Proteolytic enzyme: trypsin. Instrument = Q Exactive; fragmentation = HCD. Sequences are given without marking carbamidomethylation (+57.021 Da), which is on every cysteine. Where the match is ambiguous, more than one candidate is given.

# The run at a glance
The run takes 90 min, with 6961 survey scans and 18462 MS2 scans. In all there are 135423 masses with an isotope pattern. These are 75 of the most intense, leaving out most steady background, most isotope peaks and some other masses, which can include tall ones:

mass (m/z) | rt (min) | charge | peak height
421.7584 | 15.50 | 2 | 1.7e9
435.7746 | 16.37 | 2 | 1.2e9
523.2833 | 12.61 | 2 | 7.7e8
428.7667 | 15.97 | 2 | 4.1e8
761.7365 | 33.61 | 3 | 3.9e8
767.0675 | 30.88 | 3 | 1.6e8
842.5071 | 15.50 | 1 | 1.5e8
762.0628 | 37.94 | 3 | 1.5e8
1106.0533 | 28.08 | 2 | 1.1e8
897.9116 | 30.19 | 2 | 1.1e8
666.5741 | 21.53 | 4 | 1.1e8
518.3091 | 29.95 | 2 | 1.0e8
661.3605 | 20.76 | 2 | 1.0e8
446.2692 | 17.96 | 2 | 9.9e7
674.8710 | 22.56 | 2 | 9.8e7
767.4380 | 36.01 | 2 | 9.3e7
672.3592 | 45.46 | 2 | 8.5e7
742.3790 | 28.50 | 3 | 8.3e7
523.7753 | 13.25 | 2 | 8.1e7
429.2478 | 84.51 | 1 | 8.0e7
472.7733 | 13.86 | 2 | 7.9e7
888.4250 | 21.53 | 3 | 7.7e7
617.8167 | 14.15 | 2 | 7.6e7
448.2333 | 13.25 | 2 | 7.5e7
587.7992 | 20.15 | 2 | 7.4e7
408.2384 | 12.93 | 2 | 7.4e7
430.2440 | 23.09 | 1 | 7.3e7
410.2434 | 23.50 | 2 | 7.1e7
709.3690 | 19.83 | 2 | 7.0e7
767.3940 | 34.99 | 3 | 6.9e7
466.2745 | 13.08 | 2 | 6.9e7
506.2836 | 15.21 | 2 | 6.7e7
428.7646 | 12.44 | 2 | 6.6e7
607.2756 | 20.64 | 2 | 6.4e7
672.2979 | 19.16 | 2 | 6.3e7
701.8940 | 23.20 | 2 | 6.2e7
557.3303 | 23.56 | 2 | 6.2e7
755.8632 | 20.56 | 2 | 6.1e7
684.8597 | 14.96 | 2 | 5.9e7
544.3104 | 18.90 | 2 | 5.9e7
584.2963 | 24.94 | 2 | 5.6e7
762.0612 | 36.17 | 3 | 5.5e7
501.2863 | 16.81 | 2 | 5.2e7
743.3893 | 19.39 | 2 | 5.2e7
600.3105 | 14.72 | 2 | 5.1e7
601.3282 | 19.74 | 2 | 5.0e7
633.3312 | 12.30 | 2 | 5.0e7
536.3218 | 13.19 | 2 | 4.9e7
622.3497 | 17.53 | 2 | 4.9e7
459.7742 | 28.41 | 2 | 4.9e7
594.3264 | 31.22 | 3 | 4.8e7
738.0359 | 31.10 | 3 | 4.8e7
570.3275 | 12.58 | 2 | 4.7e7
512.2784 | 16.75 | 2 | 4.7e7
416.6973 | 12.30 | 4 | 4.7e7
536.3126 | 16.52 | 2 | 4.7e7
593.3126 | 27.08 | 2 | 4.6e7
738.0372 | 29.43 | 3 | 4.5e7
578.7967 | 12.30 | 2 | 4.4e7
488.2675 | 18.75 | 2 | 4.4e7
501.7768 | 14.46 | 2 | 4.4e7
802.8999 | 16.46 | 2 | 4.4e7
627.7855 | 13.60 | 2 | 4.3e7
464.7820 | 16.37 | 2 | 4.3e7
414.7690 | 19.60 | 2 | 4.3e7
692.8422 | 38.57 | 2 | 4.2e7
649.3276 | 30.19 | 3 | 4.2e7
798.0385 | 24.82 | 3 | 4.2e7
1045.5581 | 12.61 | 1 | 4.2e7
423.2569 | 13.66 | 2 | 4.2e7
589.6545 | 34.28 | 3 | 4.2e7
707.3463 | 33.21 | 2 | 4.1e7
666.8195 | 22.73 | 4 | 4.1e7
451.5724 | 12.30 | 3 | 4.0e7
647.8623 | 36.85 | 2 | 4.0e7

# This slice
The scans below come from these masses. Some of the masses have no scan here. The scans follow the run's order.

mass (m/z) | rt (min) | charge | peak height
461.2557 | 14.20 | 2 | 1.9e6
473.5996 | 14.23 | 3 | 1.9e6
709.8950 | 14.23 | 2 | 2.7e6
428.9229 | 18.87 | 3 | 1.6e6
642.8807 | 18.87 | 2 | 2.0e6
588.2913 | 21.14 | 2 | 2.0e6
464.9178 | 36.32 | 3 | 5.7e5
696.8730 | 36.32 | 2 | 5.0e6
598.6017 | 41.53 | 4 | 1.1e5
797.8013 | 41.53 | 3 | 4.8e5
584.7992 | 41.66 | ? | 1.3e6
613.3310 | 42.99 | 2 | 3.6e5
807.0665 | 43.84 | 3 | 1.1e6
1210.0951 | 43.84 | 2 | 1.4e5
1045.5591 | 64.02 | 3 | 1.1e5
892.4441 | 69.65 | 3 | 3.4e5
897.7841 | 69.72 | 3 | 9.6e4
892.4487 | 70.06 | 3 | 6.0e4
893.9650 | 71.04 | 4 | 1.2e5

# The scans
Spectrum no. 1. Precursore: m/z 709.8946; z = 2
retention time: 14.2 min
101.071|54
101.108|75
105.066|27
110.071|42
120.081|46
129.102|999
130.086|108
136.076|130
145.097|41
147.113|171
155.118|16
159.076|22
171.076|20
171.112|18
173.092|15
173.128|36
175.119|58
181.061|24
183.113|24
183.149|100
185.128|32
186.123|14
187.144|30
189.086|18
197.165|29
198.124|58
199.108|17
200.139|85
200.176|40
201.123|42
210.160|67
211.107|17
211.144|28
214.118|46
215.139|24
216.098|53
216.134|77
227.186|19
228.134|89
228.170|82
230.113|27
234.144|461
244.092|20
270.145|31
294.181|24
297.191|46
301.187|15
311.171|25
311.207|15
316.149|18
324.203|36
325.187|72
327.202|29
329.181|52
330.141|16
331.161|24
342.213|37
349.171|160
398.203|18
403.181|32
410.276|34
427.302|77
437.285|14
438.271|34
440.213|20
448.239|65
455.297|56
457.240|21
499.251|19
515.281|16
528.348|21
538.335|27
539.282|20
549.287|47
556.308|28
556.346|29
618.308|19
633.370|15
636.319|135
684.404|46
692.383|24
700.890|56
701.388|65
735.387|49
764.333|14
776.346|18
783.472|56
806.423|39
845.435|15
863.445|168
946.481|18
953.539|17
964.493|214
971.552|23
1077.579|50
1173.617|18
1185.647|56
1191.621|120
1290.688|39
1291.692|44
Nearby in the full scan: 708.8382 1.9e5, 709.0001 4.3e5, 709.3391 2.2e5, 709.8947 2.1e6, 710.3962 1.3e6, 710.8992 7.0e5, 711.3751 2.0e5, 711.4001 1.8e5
Matches:
1) KVNLTGAVSTVDSK 99%
Interpreted peaks: 101.108 = a1; 129.102 = y1-H2O; 130.086 = y1-NH3; 147.113 = y1; 159.076 = TG internal; 171.076 = ST-H2O internal; 171.112 = AV internal; 173.128 = TV-CO internal; 183.113 = TV-H2O internal; 186.123 = VN-CO internal; 187.144 = LT-CO internal; 189.086 = ST internal; 200.139 = NL-CO internal; 200.176 = a2; 201.123 = TV internal; 210.160 = b2-H2O; 211.144 = b2-NH3; 214.118 = VN internal; 215.139 = LT internal; 216.134 = y2-H2O; 228.134 = NL internal; 228.170 = b2; 230.113 = TGA internal; 234.144 = y2; 311.171 = NLT-H2O internal; 316.149 = TVD internal; 324.203 = b3-H2O; 325.187 = b3-NH3; 327.202 = VNL internal; 329.181 = NLT internal; 331.161 = y3-H2O; 342.213 = b3; 349.171 = y3; 403.181 = STVD internal; 427.302 = a4; 437.285 = b4-H2O; 438.271 = b4-NH3; 448.239 = y4; 455.297 = b4; 528.348 = a5; 538.335 = b5-H2O; 549.287 = y5; 556.346 = b5; 618.308 = y6-H2O; 636.319 = y6; 684.404 = b7; 700.890 = precursor-H2O²⁺; 701.388 = precursor-NH3²⁺; 735.387 = y7; 783.472 = b8; 806.423 = y8; 845.435 = y9-H2O; 863.445 = y9; 946.481 = y10-H2O; 953.539 = b10-H2O; 964.493 = y10; 971.552 = b10; 1077.579 = y11; 1173.617 = y12-H2O; 1185.647 = b12; 1191.621 = y12; 1290.688 = y13; 1291.692 = y13 iso1

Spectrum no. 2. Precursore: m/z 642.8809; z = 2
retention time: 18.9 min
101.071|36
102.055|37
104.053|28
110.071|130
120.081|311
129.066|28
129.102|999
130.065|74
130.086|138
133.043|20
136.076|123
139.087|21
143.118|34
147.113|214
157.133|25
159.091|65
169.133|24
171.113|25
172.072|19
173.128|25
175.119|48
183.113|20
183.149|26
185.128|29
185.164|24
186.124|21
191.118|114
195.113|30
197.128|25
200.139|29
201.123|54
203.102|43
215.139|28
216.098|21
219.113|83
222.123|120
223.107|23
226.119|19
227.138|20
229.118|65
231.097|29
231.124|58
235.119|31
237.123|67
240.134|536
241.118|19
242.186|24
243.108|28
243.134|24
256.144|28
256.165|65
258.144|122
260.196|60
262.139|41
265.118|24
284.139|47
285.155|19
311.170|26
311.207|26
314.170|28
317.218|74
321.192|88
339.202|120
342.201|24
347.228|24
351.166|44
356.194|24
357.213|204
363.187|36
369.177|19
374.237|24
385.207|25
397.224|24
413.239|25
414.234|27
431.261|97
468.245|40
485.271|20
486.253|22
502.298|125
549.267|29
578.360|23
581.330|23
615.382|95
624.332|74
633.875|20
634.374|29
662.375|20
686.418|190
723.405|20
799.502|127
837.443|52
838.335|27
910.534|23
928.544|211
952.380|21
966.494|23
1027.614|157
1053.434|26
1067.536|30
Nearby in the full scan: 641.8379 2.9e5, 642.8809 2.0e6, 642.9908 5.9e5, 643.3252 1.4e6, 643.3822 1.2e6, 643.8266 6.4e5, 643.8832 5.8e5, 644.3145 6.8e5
Matches:
1) EKVELALANGLK 99%
Interpreted peaks: 102.055 = a1; 129.102 = y1-H2O; 130.086 = y1-NH3; 143.118 = GL-CO internal; 147.113 = y1; 157.133 = LA-CO internal; 171.113 = GL internal; 172.072 = NG internal; 185.128 = LA internal; 201.123 = VE-CO internal; 215.139 = EL-CO internal; 229.118 = VE internal; 240.134 = b2-H2O; 241.118 = b2-NH3; 242.186 = y2-H2O; 243.108 = ANG internal; 243.134 = EL internal; 256.165 = ALA internal; 258.144 = b2; 260.196 = y2; 285.155 = NGL internal; 314.170 = ELA internal; 317.218 = y3; 339.202 = b3-H2O; 342.201 = VEL internal; 356.194 = LANG internal; 357.213 = b3; 413.239 = VELA internal; 414.234 = y4-NH3; 431.261 = y4; 468.245 = b4-H2O; 485.271 = y5-NH3; 486.253 = b4; 502.298 = y5; 578.360 = y11²⁺; 581.330 = b5-H2O; 615.382 = y6; 633.875 = precursor-H2O²⁺; 634.374 = precursor-H2O²⁺ iso1; 686.418 = y7; 799.502 = y8; 910.534 = y9-H2O; 928.544 = y9; 1027.614 = y10

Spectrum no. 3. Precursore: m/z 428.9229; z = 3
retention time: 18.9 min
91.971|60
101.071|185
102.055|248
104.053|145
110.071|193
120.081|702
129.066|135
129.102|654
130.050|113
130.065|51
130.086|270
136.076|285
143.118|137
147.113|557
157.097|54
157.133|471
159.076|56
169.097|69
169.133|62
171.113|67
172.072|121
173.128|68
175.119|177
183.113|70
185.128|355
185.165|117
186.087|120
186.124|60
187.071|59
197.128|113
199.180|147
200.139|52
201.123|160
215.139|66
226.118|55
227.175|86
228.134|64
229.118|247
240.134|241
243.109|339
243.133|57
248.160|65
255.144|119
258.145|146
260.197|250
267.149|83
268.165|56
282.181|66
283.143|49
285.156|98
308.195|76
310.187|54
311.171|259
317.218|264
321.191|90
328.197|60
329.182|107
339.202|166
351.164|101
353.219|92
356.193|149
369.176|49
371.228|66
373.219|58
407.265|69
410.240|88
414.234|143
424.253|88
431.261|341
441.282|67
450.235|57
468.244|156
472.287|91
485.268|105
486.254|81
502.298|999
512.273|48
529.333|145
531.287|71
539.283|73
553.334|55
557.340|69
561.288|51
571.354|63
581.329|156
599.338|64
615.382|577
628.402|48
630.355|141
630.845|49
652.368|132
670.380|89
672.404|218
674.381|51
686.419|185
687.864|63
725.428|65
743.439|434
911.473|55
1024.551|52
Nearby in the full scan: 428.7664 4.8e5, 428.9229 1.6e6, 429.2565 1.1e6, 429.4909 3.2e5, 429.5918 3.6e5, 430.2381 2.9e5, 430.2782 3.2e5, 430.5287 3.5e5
Same neutral mass as scan 2, in a different charge state and at about the same time. The peaks in common include scan 2's b4, y1, y2, y3, y4, y5, y6 and y7.
Matches:
1) EKVELALANGLK 99%
Interpreted peaks: 102.055 = a1; 129.102 = y1-H2O; 130.086 = y1-NH3; 147.113 = y1; 240.134 = b2-H2O; 243.109 = ANG internal; 258.145 = b2; 260.197 = y2; 285.156 = NGL internal; 308.195 = y6²⁺; 310.187 = y9³⁺; 317.218 = y3; 339.202 = b3-H2O; 356.193 = LANG internal; 414.234 = y4-NH3; 431.261 = y4; 468.244 = b4-H2O; 485.268 = y5-NH3; 486.254 = b4; 502.298 = y5; 581.329 = b5-H2O; 599.338 = b5; 615.382 = y6; 652.368 = b6-H2O; 670.380 = b6; 686.419 = y7

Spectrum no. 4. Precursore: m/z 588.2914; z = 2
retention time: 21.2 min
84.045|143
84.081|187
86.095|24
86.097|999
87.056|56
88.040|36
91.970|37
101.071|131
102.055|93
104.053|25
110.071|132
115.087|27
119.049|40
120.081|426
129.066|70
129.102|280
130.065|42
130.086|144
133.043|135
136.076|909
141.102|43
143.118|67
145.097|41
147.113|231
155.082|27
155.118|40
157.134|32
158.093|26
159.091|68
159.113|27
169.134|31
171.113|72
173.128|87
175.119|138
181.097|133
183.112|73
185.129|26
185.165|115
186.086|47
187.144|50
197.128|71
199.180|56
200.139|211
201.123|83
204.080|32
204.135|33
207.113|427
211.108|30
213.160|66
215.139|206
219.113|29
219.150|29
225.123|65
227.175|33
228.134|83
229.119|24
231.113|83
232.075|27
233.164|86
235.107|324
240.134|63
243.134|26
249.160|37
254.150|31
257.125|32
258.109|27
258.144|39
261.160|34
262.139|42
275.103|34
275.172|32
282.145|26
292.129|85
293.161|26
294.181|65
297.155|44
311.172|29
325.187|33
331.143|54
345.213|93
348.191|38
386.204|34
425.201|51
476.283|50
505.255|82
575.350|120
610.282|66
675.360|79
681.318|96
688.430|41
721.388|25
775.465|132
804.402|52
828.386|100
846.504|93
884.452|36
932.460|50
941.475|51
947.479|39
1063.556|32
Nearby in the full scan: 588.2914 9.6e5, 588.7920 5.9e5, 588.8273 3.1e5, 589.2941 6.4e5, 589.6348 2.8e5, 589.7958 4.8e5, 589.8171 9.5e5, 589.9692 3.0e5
Matches:
1) AYLFAGQYDK 95%
Interpreted peaks: 84.045 = imm. Q-NH3; 84.081 = imm. K-NH3; 86.097 = imm. L/I; 88.040 = imm. D; 101.071 = imm. Q; 120.081 = imm. F; 129.066 = AG internal; 129.102 = y1-H2O; 130.086 = y1-NH3; 136.076 = imm. Y; 147.113 = y1; 158.093 = GQ-CO internal; 186.086 = GQ internal; 207.113 = a2; 219.113 = FA internal; 233.164 = LF-CO internal; 235.107 = b2; 257.125 = AGQ internal; 261.160 = LF internal; 262.139 = y2; 292.129 = QY internal; 348.191 = b3; 425.201 = y3; 610.282 = y5; 681.318 = y6; 828.386 = y7; 941.475 = y8

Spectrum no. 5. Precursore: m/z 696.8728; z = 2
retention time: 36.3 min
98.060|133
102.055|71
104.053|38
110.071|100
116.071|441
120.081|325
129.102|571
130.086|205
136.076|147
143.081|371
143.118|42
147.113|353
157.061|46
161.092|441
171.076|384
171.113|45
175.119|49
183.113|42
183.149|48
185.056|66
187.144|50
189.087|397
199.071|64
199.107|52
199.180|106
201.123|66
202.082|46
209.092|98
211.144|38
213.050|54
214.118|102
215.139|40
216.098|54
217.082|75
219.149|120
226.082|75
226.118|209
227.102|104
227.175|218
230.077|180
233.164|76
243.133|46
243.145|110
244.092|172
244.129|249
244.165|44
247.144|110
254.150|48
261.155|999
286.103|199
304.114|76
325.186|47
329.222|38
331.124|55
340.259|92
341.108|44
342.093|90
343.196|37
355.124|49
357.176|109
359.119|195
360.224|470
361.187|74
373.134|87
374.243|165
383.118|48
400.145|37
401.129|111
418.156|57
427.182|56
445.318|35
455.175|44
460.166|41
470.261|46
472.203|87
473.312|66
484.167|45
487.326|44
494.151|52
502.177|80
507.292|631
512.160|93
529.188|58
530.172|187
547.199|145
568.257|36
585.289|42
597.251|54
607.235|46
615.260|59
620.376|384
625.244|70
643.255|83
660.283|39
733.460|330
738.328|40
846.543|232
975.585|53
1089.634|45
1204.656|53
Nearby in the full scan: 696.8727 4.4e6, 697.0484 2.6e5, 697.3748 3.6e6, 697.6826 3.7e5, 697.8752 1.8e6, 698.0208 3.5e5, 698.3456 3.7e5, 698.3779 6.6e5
Matches:
1) STDNELLLFVNK 99%
Interpreted peaks: 102.055 = imm. E; 120.081 = imm. F; 129.102 = y1-H2O; 130.086 = y1-NH3; 147.113 = y1; 161.092 = a2; 171.076 = b2-H2O; 189.087 = b2; 199.071 = TD-H2O internal; 199.180 = LL-CO internal; 202.082 = DN-CO internal; 214.118 = VN internal; 215.139 = EL-CO internal; 216.098 = NE-CO internal; 217.082 = TD internal; 219.149 = FV-CO internal; 226.082 = NE-H2O internal; 227.175 = LL internal; 230.077 = DN internal; 243.133 = EL internal; 243.145 = y2-H2O; 244.092 = NE internal; 244.129 = y2-NH3; 247.144 = FV internal; 261.155 = y2; 286.103 = b3-H2O; 304.114 = b3; 331.124 = TDN internal; 340.259 = LLL internal; 341.108 = DNE-H2O internal; 343.196 = y3-NH3; 357.176 = NEL internal; 359.119 = DNE internal; 360.224 = y3; 361.187 = FVN internal; 374.243 = LLF internal; 400.145 = b4-H2O; 401.129 = b4-NH3; 418.156 = b4; 460.166 = TDNE internal; 470.261 = NELL internal; 472.203 = DNEL internal; 473.312 = LLFV internal; 487.326 = LLLF internal; 507.292 = y4; 529.188 = b5-H2O; 530.172 = b5-NH3; 547.199 = b5; 620.376 = y5; 643.255 = b6-NH3; 660.283 = b6; 733.460 = y6; 846.543 = y7; 975.585 = y8; 1089.634 = y9; 1204.656 = y10

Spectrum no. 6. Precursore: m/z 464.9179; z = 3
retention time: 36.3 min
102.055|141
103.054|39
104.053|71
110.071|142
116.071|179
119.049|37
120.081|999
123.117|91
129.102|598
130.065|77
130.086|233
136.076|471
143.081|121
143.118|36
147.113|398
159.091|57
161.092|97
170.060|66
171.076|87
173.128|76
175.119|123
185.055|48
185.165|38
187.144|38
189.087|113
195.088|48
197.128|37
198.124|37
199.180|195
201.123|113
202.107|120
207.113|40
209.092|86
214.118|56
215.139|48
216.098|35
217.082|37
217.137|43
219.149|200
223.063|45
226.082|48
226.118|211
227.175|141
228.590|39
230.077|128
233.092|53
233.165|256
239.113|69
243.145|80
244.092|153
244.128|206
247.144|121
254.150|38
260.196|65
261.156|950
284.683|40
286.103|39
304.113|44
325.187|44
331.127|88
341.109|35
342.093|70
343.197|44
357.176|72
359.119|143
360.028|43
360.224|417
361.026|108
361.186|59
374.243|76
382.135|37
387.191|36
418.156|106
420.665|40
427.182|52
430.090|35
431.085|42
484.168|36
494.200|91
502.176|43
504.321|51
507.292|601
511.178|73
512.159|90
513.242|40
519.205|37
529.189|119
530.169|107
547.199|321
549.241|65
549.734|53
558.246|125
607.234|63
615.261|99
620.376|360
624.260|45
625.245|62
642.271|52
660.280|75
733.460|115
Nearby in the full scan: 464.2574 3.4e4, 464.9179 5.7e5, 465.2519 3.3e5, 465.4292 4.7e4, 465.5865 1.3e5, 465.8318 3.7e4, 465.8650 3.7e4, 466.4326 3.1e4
Same neutral mass as scan 5, in a different charge state and at about the same time. The peaks in common include that scan's b5, b6, y1, y2, y3, y4, y5 and y6.
Matches:
1) STDNELLLFVNK 99%
Interpreted peaks: 102.055 = imm. E; 120.081 = imm. F; 129.102 = y1-H2O; 130.086 = y1-NH3; 147.113 = y1; 161.092 = a2; 171.076 = b2-H2O; 189.087 = b2; 199.180 = LL-CO internal; 214.118 = VN internal; 216.098 = NE-CO internal; 217.082 = TD internal; 219.149 = FV-CO internal; 226.082 = NE-H2O internal; 227.175 = LL internal; 230.077 = DN internal; 243.145 = y2-H2O; 244.092 = NE internal; 244.128 = y2-NH3; 247.144 = FV internal; 254.150 = y4²⁺; 261.156 = y2; 286.103 = b3-H2O; 304.113 = b3; 341.109 = DNE-H2O internal; 343.197 = y3-NH3; 357.176 = NEL internal; 359.119 = DNE internal; 360.224 = y3; 361.186 = FVN internal; 374.243 = LLF internal; 418.156 = b4; 507.292 = y4; 519.205 = a5; 529.189 = b5-H2O; 530.169 = b5-NH3; 547.199 = b5; 620.376 = y5; 642.271 = b6-H2O; 660.280 = b6; 733.460 = y6

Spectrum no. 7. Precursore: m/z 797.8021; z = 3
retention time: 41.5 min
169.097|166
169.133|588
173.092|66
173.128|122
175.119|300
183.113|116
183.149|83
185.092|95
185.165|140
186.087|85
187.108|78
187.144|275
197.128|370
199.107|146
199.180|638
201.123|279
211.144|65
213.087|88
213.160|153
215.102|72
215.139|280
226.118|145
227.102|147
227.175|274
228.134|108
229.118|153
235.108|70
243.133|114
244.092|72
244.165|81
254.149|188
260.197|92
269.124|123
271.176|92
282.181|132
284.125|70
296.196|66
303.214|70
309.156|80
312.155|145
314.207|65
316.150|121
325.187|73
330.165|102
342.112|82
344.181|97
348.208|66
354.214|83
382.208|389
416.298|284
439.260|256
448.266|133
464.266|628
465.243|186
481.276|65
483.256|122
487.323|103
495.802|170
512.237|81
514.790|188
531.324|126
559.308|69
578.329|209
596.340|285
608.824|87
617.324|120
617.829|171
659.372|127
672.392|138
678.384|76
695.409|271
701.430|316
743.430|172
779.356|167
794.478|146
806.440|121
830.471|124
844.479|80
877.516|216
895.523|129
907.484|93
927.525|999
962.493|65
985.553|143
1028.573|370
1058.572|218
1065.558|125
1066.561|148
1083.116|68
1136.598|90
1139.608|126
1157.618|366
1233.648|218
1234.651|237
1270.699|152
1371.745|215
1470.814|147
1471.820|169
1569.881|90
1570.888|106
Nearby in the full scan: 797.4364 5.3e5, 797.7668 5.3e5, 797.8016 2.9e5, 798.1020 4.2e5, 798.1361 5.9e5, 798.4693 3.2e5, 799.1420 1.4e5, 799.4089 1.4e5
Matches:
1) LLPVGQTIVVTIETPEGIDIKR 99%
Interpreted peaks: 175.119 = y1; 199.180 = a2; 227.175 = b2; 254.149 = PVG internal; 284.125 = PEG internal; 296.196 = TIV-H2O internal; 303.214 = y2; 314.207 = TIV internal; 344.181 = TIE internal; 382.208 = PVGQ internal; 416.298 = y3; 464.266 = y8²⁺; 483.256 = PVGQT internal; 512.237 = PEGID internal; 514.790 = y9²⁺; 531.324 = y4; 596.340 = PVGQTI internal; 701.430 = y6; 830.471 = y7; 927.525 = y8; 1028.573 = y9; 1083.116 = y20²⁺; 1139.608 = y10-H2O; 1157.618 = y10; 1270.699 = y11; 1371.745 = y12; 1470.814 = y13; 1471.820 = y13 iso1; 1569.881 = y14; 1570.888 = y14 iso1

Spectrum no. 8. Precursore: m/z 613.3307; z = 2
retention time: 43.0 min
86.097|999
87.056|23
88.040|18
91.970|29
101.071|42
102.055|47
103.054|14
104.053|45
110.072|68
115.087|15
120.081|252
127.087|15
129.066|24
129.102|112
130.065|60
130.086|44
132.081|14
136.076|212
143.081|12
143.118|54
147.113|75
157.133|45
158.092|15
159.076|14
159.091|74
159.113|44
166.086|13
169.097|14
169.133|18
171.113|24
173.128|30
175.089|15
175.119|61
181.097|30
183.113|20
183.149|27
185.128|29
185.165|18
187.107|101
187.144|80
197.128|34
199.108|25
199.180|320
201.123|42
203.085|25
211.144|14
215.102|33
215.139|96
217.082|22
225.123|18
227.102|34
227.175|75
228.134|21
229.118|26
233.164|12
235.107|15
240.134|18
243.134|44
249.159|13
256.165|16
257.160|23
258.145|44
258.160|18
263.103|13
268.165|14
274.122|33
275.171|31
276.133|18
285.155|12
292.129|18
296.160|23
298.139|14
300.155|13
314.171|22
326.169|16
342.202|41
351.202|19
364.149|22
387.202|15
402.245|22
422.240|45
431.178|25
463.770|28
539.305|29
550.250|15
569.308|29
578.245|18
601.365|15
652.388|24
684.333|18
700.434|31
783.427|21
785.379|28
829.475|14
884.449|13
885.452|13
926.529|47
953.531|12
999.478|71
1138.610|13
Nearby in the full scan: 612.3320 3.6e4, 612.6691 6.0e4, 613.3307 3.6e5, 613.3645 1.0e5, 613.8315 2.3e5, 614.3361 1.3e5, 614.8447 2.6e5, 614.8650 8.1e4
Matches: unassigned

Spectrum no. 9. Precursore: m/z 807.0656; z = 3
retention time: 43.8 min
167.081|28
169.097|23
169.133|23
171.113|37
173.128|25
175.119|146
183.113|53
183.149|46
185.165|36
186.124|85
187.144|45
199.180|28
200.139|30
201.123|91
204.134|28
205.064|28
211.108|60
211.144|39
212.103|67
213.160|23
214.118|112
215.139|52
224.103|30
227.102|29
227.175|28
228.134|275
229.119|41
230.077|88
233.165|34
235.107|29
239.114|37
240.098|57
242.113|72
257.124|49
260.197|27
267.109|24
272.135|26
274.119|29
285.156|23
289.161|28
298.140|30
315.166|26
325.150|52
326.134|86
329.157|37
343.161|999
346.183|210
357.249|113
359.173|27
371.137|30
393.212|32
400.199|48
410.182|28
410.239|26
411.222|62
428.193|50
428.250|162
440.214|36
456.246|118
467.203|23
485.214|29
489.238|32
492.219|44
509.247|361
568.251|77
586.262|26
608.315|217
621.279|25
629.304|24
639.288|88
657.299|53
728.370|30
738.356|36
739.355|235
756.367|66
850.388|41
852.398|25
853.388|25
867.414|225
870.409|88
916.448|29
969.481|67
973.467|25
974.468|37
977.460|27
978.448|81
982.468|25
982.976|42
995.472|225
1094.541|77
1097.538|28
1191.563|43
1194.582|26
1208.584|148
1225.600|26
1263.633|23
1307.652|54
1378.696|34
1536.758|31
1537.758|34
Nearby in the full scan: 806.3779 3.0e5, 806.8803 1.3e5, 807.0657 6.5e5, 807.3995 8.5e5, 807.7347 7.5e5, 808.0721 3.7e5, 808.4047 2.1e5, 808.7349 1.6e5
Matches:
1) LNDIPGSWGTAVNVQQMVYGNR 99%
Interpreted peaks: 171.113 = AV internal; 175.119 = y1; 183.149 = IP-CO internal; 186.124 = VN-CO internal; 200.139 = a2; 201.123 = DI-CO internal; 211.108 = b2-NH3; 211.144 = IP internal; 214.118 = VN internal; 224.103 = PGS-H2O internal; 228.134 = b2; 229.119 = DI internal; 230.077 = ND internal; 242.113 = PGS internal; 257.124 = QQ internal; 272.135 = y2-NH3; 274.119 = SW internal; 285.156 = AVN internal; 289.161 = y2; 315.166 = a3; 325.150 = b3-H2O; 326.134 = b3-NH3; 329.157 = y3-NH3; 343.161 = b3; 346.183 = y3; 359.173 = QMV internal; 428.193 = PGSW internal; 428.250 = a4; 440.214 = NDIP internal; 456.246 = b4; 485.214 = PGSWG internal; 492.219 = y4-NH3; 509.247 = y4; 586.262 = PGSWGT internal; 608.315 = y5; 739.355 = y6; 850.388 = y7-NH3; 867.414 = y7; 973.467 = y18-H2O²⁺; 978.448 = y8-NH3; 982.468 = y18²⁺; 982.976 = y18²⁺ iso1; 995.472 = y8; 1094.541 = y9; 1191.563 = y10-NH3; 1194.582 = b12-NH3; 1208.584 = y10; 1307.652 = y11; 1378.696 = y12; 1536.758 = y14; 1537.758 = y14 iso1

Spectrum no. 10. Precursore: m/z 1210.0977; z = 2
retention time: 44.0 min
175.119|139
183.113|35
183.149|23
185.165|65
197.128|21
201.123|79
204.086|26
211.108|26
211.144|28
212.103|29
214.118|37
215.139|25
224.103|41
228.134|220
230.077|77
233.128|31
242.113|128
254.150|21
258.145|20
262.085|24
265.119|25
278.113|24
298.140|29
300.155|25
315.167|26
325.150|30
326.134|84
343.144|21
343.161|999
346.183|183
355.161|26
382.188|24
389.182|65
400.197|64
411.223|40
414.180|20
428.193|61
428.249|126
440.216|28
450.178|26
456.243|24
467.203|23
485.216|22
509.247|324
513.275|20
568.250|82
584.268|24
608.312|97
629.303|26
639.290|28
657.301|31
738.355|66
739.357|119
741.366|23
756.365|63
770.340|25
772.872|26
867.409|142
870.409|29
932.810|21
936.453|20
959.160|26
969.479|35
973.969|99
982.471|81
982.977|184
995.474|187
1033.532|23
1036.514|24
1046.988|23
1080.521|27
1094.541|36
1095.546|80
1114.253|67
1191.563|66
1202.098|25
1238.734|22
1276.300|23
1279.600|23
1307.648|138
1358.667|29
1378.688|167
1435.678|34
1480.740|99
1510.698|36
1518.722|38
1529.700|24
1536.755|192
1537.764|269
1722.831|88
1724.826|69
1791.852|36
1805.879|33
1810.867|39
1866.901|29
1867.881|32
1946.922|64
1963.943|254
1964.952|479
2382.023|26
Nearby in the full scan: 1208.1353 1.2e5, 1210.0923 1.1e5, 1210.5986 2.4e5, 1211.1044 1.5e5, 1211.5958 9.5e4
The same neutral mass as scan 9, in a different charge state and at about the same time. Shared peaks include scan 9's y6, y7, y8, y9, y11, y12, y14 and y18²⁺.
Matches:
1) LNDIPGSWGTAVNVQQMVYGNR 99%
Interpreted peaks: 175.119 = y1; 183.149 = IP-CO internal; 211.108 = b2-NH3; 211.144 = IP internal; 214.118 = VN internal; 224.103 = PGS-H2O internal; 228.134 = b2; 230.077 = ND internal; 242.113 = PGS internal; 315.167 = a3; 325.150 = b3-H2O; 326.134 = b3-NH3; 343.161 = b3; 346.183 = y3; 428.193 = PGSW internal; 428.249 = a4; 440.216 = NDIP internal; 456.243 = b4; 485.216 = PGSWG internal; 509.247 = y4; 608.312 = y5; 739.357 = y6; 867.409 = y7; 973.969 = y18-NH3²⁺; 982.471 = y18²⁺; 982.977 = y18²⁺ iso1; 995.474 = y8; 1094.541 = y9; 1191.563 = y10-NH3; 1307.648 = y11; 1378.688 = y12; 1536.755 = y14; 1537.764 = y14 iso1; 1722.831 = y15; 1791.852 = y16-H2O; 1866.901 = y17; 1946.922 = y18-NH3; 1963.943 = y18; 1964.952 = y18 iso1

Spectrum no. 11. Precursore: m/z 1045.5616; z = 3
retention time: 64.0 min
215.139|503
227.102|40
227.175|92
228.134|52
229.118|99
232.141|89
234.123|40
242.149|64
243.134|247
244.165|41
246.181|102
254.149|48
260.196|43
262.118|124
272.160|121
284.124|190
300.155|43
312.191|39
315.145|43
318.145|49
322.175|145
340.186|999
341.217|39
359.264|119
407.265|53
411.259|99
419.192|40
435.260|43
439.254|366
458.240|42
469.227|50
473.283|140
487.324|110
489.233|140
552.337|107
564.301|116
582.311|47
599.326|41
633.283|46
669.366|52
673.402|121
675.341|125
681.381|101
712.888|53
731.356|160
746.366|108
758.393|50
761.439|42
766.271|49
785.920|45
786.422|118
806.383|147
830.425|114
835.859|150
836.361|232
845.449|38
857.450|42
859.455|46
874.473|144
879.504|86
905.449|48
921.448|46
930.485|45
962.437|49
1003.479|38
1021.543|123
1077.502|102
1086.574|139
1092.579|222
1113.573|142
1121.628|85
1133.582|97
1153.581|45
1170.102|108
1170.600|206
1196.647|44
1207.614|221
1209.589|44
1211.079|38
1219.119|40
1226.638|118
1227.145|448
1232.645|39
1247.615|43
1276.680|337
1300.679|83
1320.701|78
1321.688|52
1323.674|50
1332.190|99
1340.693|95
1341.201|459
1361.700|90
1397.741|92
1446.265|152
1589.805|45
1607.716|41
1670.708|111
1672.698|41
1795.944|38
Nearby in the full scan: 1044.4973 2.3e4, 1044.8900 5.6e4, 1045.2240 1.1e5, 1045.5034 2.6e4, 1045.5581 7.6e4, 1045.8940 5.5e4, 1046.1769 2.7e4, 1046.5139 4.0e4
Matches:
1) ELPIEVINGRPGYIN(deam)FLDAFNSWQLVK at M+1 85%
2) another sequence or form 15%
Interpreted peaks: 215.139 = a2; 228.134 = IN internal; 229.118 = EV internal; 234.123 = FN-CO internal; 242.149 = QL internal; 243.134 = b2; 244.165 = y4²⁺; 246.181 = y2; 262.118 = FN internal; 300.155 = LDA internal; 312.191 = a3; 315.145 = WQ internal; 318.145 = PGY internal; 322.175 = b3-H2O; 340.186 = b3; 341.217 = QLV internal; 359.264 = y3; 435.260 = b4-H2O; 439.254 = PIEV internal; 487.324 = y4; 552.337 = PIEVI internal; 564.301 = b5-H2O; 582.311 = b5; 673.402 = y5; 681.381 = b6; 857.450 = y7-NH3; 874.473 = y7; 921.448 = y15-NH3²⁺; 1021.543 = y8; 1092.579 = y9; 1113.573 = y19²⁺; 1121.628 = b10; 1170.600 = y20²⁺; 1207.614 = y10; 1227.145 = y21²⁺; 1276.680 = y22²⁺; 1320.701 = y11; 1332.190 = y23-H2O²⁺; 1341.201 = y23²⁺; 1397.741 = y24²⁺; 1446.265 = y25²⁺; 1795.944 = b16-H2O

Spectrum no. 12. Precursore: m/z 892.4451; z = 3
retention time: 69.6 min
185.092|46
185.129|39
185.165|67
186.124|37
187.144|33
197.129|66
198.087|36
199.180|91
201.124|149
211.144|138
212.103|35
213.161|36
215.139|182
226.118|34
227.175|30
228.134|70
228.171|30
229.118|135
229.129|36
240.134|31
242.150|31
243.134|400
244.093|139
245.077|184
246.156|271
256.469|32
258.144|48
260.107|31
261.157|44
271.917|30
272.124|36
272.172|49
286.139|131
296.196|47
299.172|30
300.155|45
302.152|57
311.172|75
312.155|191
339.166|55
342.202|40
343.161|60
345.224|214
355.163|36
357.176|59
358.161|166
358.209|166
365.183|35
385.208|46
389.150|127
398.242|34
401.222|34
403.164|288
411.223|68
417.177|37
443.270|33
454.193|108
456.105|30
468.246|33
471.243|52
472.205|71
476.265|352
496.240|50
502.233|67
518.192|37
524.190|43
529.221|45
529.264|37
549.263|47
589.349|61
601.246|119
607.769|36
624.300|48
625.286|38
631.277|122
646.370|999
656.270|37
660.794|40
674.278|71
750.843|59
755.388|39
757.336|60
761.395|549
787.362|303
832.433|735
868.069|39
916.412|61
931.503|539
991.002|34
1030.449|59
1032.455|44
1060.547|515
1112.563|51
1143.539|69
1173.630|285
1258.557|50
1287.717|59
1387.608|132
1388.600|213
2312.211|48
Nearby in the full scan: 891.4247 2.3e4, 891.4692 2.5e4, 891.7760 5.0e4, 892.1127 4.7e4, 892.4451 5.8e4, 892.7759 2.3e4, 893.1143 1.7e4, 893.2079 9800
Matches:
1) IECVEGVENIDEIIEVADGIMVAR at M+2 99%
Interpreted peaks: 199.180 = II-CO internal; 201.124 = VE-CO internal; 215.139 = a2; 227.175 = II internal; 228.134 = NI internal; 229.118 = VE internal; 229.129 = y2-NH3; 243.134 = b2; 244.093 = EN internal; 245.077 = DE internal; 246.156 = y2; 260.107 = CV internal; 286.139 = VEG internal; 300.155 = EVA internal; 302.152 = GIM internal; 339.166 = ENI-H2O internal; 342.202 = IEV internal; 343.161 = VEN internal; 345.224 = y3; 357.176 = ENI internal; 358.161 = IDE internal; 385.208 = VEGV internal; 389.150 = ECV internal; 401.222 = GIMV internal; 403.164 = b3; 417.177 = DGIM internal; 471.243 = IDEI internal; 472.205 = ENID internal; 476.265 = y4; 502.233 = b4; 518.192 = ECVE internal; 589.349 = y5; 631.277 = b5; 646.370 = y6; 761.395 = y7; 787.362 = b7; 832.433 = y8; 916.412 = b8; 931.503 = y9; 1030.449 = b9; 1060.547 = y10; 1143.539 = b10; 1173.630 = y11; 1258.557 = b11; 1387.608 = b12; 1388.600 = b12 iso1

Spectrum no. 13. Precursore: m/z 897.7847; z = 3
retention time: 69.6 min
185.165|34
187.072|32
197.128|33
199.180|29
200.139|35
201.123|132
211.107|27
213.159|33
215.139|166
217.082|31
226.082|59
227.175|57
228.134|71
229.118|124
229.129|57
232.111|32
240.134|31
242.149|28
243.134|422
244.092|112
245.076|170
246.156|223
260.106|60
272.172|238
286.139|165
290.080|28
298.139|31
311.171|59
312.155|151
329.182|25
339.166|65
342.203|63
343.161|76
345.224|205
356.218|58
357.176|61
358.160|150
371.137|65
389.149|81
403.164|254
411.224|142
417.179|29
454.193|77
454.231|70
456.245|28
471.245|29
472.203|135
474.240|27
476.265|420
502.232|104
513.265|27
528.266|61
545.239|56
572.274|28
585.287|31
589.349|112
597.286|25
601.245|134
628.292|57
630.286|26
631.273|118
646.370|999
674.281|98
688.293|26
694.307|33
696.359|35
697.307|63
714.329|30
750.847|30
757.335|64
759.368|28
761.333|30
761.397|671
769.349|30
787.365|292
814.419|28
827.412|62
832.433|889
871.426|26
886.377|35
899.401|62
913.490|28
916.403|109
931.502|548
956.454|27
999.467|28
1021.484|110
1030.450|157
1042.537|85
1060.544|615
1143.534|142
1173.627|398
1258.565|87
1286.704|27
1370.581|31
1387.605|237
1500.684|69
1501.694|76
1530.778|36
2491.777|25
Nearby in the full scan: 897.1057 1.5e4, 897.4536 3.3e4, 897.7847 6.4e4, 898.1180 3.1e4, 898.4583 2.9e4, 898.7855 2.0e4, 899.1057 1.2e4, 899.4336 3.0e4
Matches:
1) IECVEGVENIDEIIEVADGIM(ox)VAR at M+2 90%
Interpreted peaks: 215.139 = a2; 229.129 = y2-NH3; 243.134 = b2; 244.092 = ADG internal; 246.156 = y2; 286.139 = VEG internal; 339.166 = ENI-H2O internal; 342.203 = IEV internal; 343.161 = VEN internal; 345.224 = y3; 356.218 = EII internal; 357.176 = ENI internal; 358.160 = IDE internal; 371.137 = ECV-H2O internal; 389.149 = ECV internal; 403.164 = b3; 456.245 = VENI internal; 471.245 = IDEI internal; 472.203 = ENID internal; 474.240 = a4; 502.232 = b4; 631.273 = b5; 688.293 = b6; 759.368 = a7; 769.349 = b7-H2O; 787.365 = b7; 916.403 = b8; 1030.450 = b9; 1143.534 = b10; 1258.565 = b11; 1370.581 = b12-NH3; 1387.605 = b12; 1500.684 = b13; 1501.694 = b13 iso1

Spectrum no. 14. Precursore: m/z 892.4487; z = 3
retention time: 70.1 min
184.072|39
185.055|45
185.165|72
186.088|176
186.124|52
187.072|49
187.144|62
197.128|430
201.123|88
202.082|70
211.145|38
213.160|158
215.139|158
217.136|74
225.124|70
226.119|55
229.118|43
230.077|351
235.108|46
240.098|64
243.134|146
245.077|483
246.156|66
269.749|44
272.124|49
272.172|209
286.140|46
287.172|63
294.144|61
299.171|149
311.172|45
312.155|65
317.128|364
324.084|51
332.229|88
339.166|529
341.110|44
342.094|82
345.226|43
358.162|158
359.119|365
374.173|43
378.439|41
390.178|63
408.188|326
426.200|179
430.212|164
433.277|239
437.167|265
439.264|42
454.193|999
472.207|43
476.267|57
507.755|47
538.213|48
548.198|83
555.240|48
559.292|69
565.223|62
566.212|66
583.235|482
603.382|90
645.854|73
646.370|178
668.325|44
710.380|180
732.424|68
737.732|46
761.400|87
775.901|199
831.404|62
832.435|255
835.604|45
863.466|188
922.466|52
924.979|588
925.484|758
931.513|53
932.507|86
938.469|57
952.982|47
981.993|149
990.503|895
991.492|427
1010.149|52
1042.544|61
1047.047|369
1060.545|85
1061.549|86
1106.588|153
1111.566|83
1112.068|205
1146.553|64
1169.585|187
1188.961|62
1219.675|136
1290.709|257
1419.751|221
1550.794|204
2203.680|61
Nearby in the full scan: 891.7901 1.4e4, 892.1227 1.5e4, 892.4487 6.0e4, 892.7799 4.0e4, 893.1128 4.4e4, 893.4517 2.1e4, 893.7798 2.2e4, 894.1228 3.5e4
Matches:
1) IECVEGVENIDEIIEVADGIMVAR at M+2 85%
2) another sequence or form 15%
Interpreted peaks: 215.139 = a2; 225.124 = b2-H2O; 243.134 = b2; 246.156 = y2; 345.226 = y3; 476.267 = y4; 646.370 = y6; 761.400 = y7; 832.435 = y8; 931.513 = y9; 1042.544 = y10-H2O; 1060.545 = y10; 1061.549 = y10 iso1

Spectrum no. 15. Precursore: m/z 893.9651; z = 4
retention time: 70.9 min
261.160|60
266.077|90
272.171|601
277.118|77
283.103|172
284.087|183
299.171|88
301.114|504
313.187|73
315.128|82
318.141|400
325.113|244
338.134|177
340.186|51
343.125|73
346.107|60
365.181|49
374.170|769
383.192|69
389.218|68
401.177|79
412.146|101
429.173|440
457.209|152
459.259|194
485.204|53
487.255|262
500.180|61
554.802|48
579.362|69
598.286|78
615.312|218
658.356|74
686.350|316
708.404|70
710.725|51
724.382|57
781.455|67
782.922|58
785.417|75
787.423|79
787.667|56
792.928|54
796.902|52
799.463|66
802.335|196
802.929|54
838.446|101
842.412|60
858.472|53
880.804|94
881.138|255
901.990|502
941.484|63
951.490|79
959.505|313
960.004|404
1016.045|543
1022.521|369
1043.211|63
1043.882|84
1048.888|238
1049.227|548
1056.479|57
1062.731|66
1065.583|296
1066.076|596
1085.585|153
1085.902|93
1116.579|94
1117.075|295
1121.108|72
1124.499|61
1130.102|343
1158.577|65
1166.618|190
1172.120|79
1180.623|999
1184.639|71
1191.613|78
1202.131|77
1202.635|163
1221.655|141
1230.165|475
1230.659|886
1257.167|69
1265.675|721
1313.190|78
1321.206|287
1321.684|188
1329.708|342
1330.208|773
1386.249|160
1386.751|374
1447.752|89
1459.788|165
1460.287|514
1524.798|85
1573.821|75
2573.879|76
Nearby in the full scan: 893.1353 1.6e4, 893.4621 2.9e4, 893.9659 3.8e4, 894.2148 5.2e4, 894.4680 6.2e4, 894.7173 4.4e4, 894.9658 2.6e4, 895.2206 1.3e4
Matches:
1) NADQPEFLQAVTEVLDSLRPVIDANEELYRK 99%
Interpreted peaks: 261.160 = FL internal; 277.118 = EF internal; 283.103 = b3-H2O; 284.087 = b3-NH3; 299.171 = QAV internal; 301.114 = b3; 313.187 = LQA internal; 315.128 = ADQ internal; 374.170 = PEF internal; 389.218 = FLQ internal; 401.177 = a4; 412.146 = b4-NH3; 429.173 = b4; 487.255 = PEFL internal; 579.362 = y4; 615.312 = PEFLQ internal; 686.350 = PEFLQA internal; 708.404 = y5; 710.725 = y18³⁺; 787.423 = y20³⁺; 792.928 = y13-H2O²⁺; 802.335 = b7; 858.472 = y14²⁺; 901.990 = y15²⁺; 951.490 = y7; 959.505 = y16²⁺; 960.004 = y16²⁺ iso1; 1016.045 = y17²⁺; 1022.521 = y8; 1048.888 = y27³⁺; 1049.227 = y27³⁺ iso1; 1065.583 = y18²⁺; 1066.076 = y18²⁺ iso1; 1121.108 = y19-H2O²⁺; 1130.102 = y19²⁺; 1172.120 = y20-NH3²⁺; 1180.623 = y20²⁺; 1191.613 = precursor³⁺; 1221.655 = y21-NH3²⁺; 1230.165 = y21²⁺; 1230.659 = y21²⁺ iso1; 1257.167 = y22-NH3²⁺; 1265.675 = y22²⁺; 1321.206 = y23-NH3²⁺; 1329.708 = y23²⁺; 1330.208 = y23²⁺ iso1; 1386.249 = y24²⁺; 1386.751 = y24²⁺ iso1; 1459.788 = y25²⁺; 1460.287 = y25²⁺ iso1

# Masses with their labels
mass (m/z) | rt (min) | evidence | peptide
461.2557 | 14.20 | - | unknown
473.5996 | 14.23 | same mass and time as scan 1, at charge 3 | KVNLTGAVSTVDSK
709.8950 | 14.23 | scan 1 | KVNLTGAVSTVDSK
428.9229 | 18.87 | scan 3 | EKVELALANGLK
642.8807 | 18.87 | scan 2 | EKVELALANGLK
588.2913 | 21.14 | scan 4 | AYLFAGQYDK
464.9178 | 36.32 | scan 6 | STDNELLLFVNK
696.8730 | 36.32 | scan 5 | STDNELLLFVNK
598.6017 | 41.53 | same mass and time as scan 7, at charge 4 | LLPVGQTIVVTIETPEGIDIKR
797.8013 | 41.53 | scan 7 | LLPVGQTIVVTIETPEGIDIKR
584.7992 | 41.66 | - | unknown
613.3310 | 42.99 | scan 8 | unknown
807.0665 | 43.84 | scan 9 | LNDIPGSWGTAVNVQQMVYGNR
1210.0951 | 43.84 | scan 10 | LNDIPGSWGTAVNVQQMVYGNR
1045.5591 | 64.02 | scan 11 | ELPIEVINGRPGYIN(deam)FLDAFNSWQLVK at M+1
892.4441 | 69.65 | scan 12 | IECVEGVENIDEIIEVADGIMVAR at M+2
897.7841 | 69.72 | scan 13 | IECVEGVENIDEIIEVADGIM(ox)VAR at M+2
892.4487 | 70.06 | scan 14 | IECVEGVENIDEIIEVADGIMVAR at M+2
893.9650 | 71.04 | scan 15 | NADQPEFLQAVTEVLDSLRPVIDANEELYRK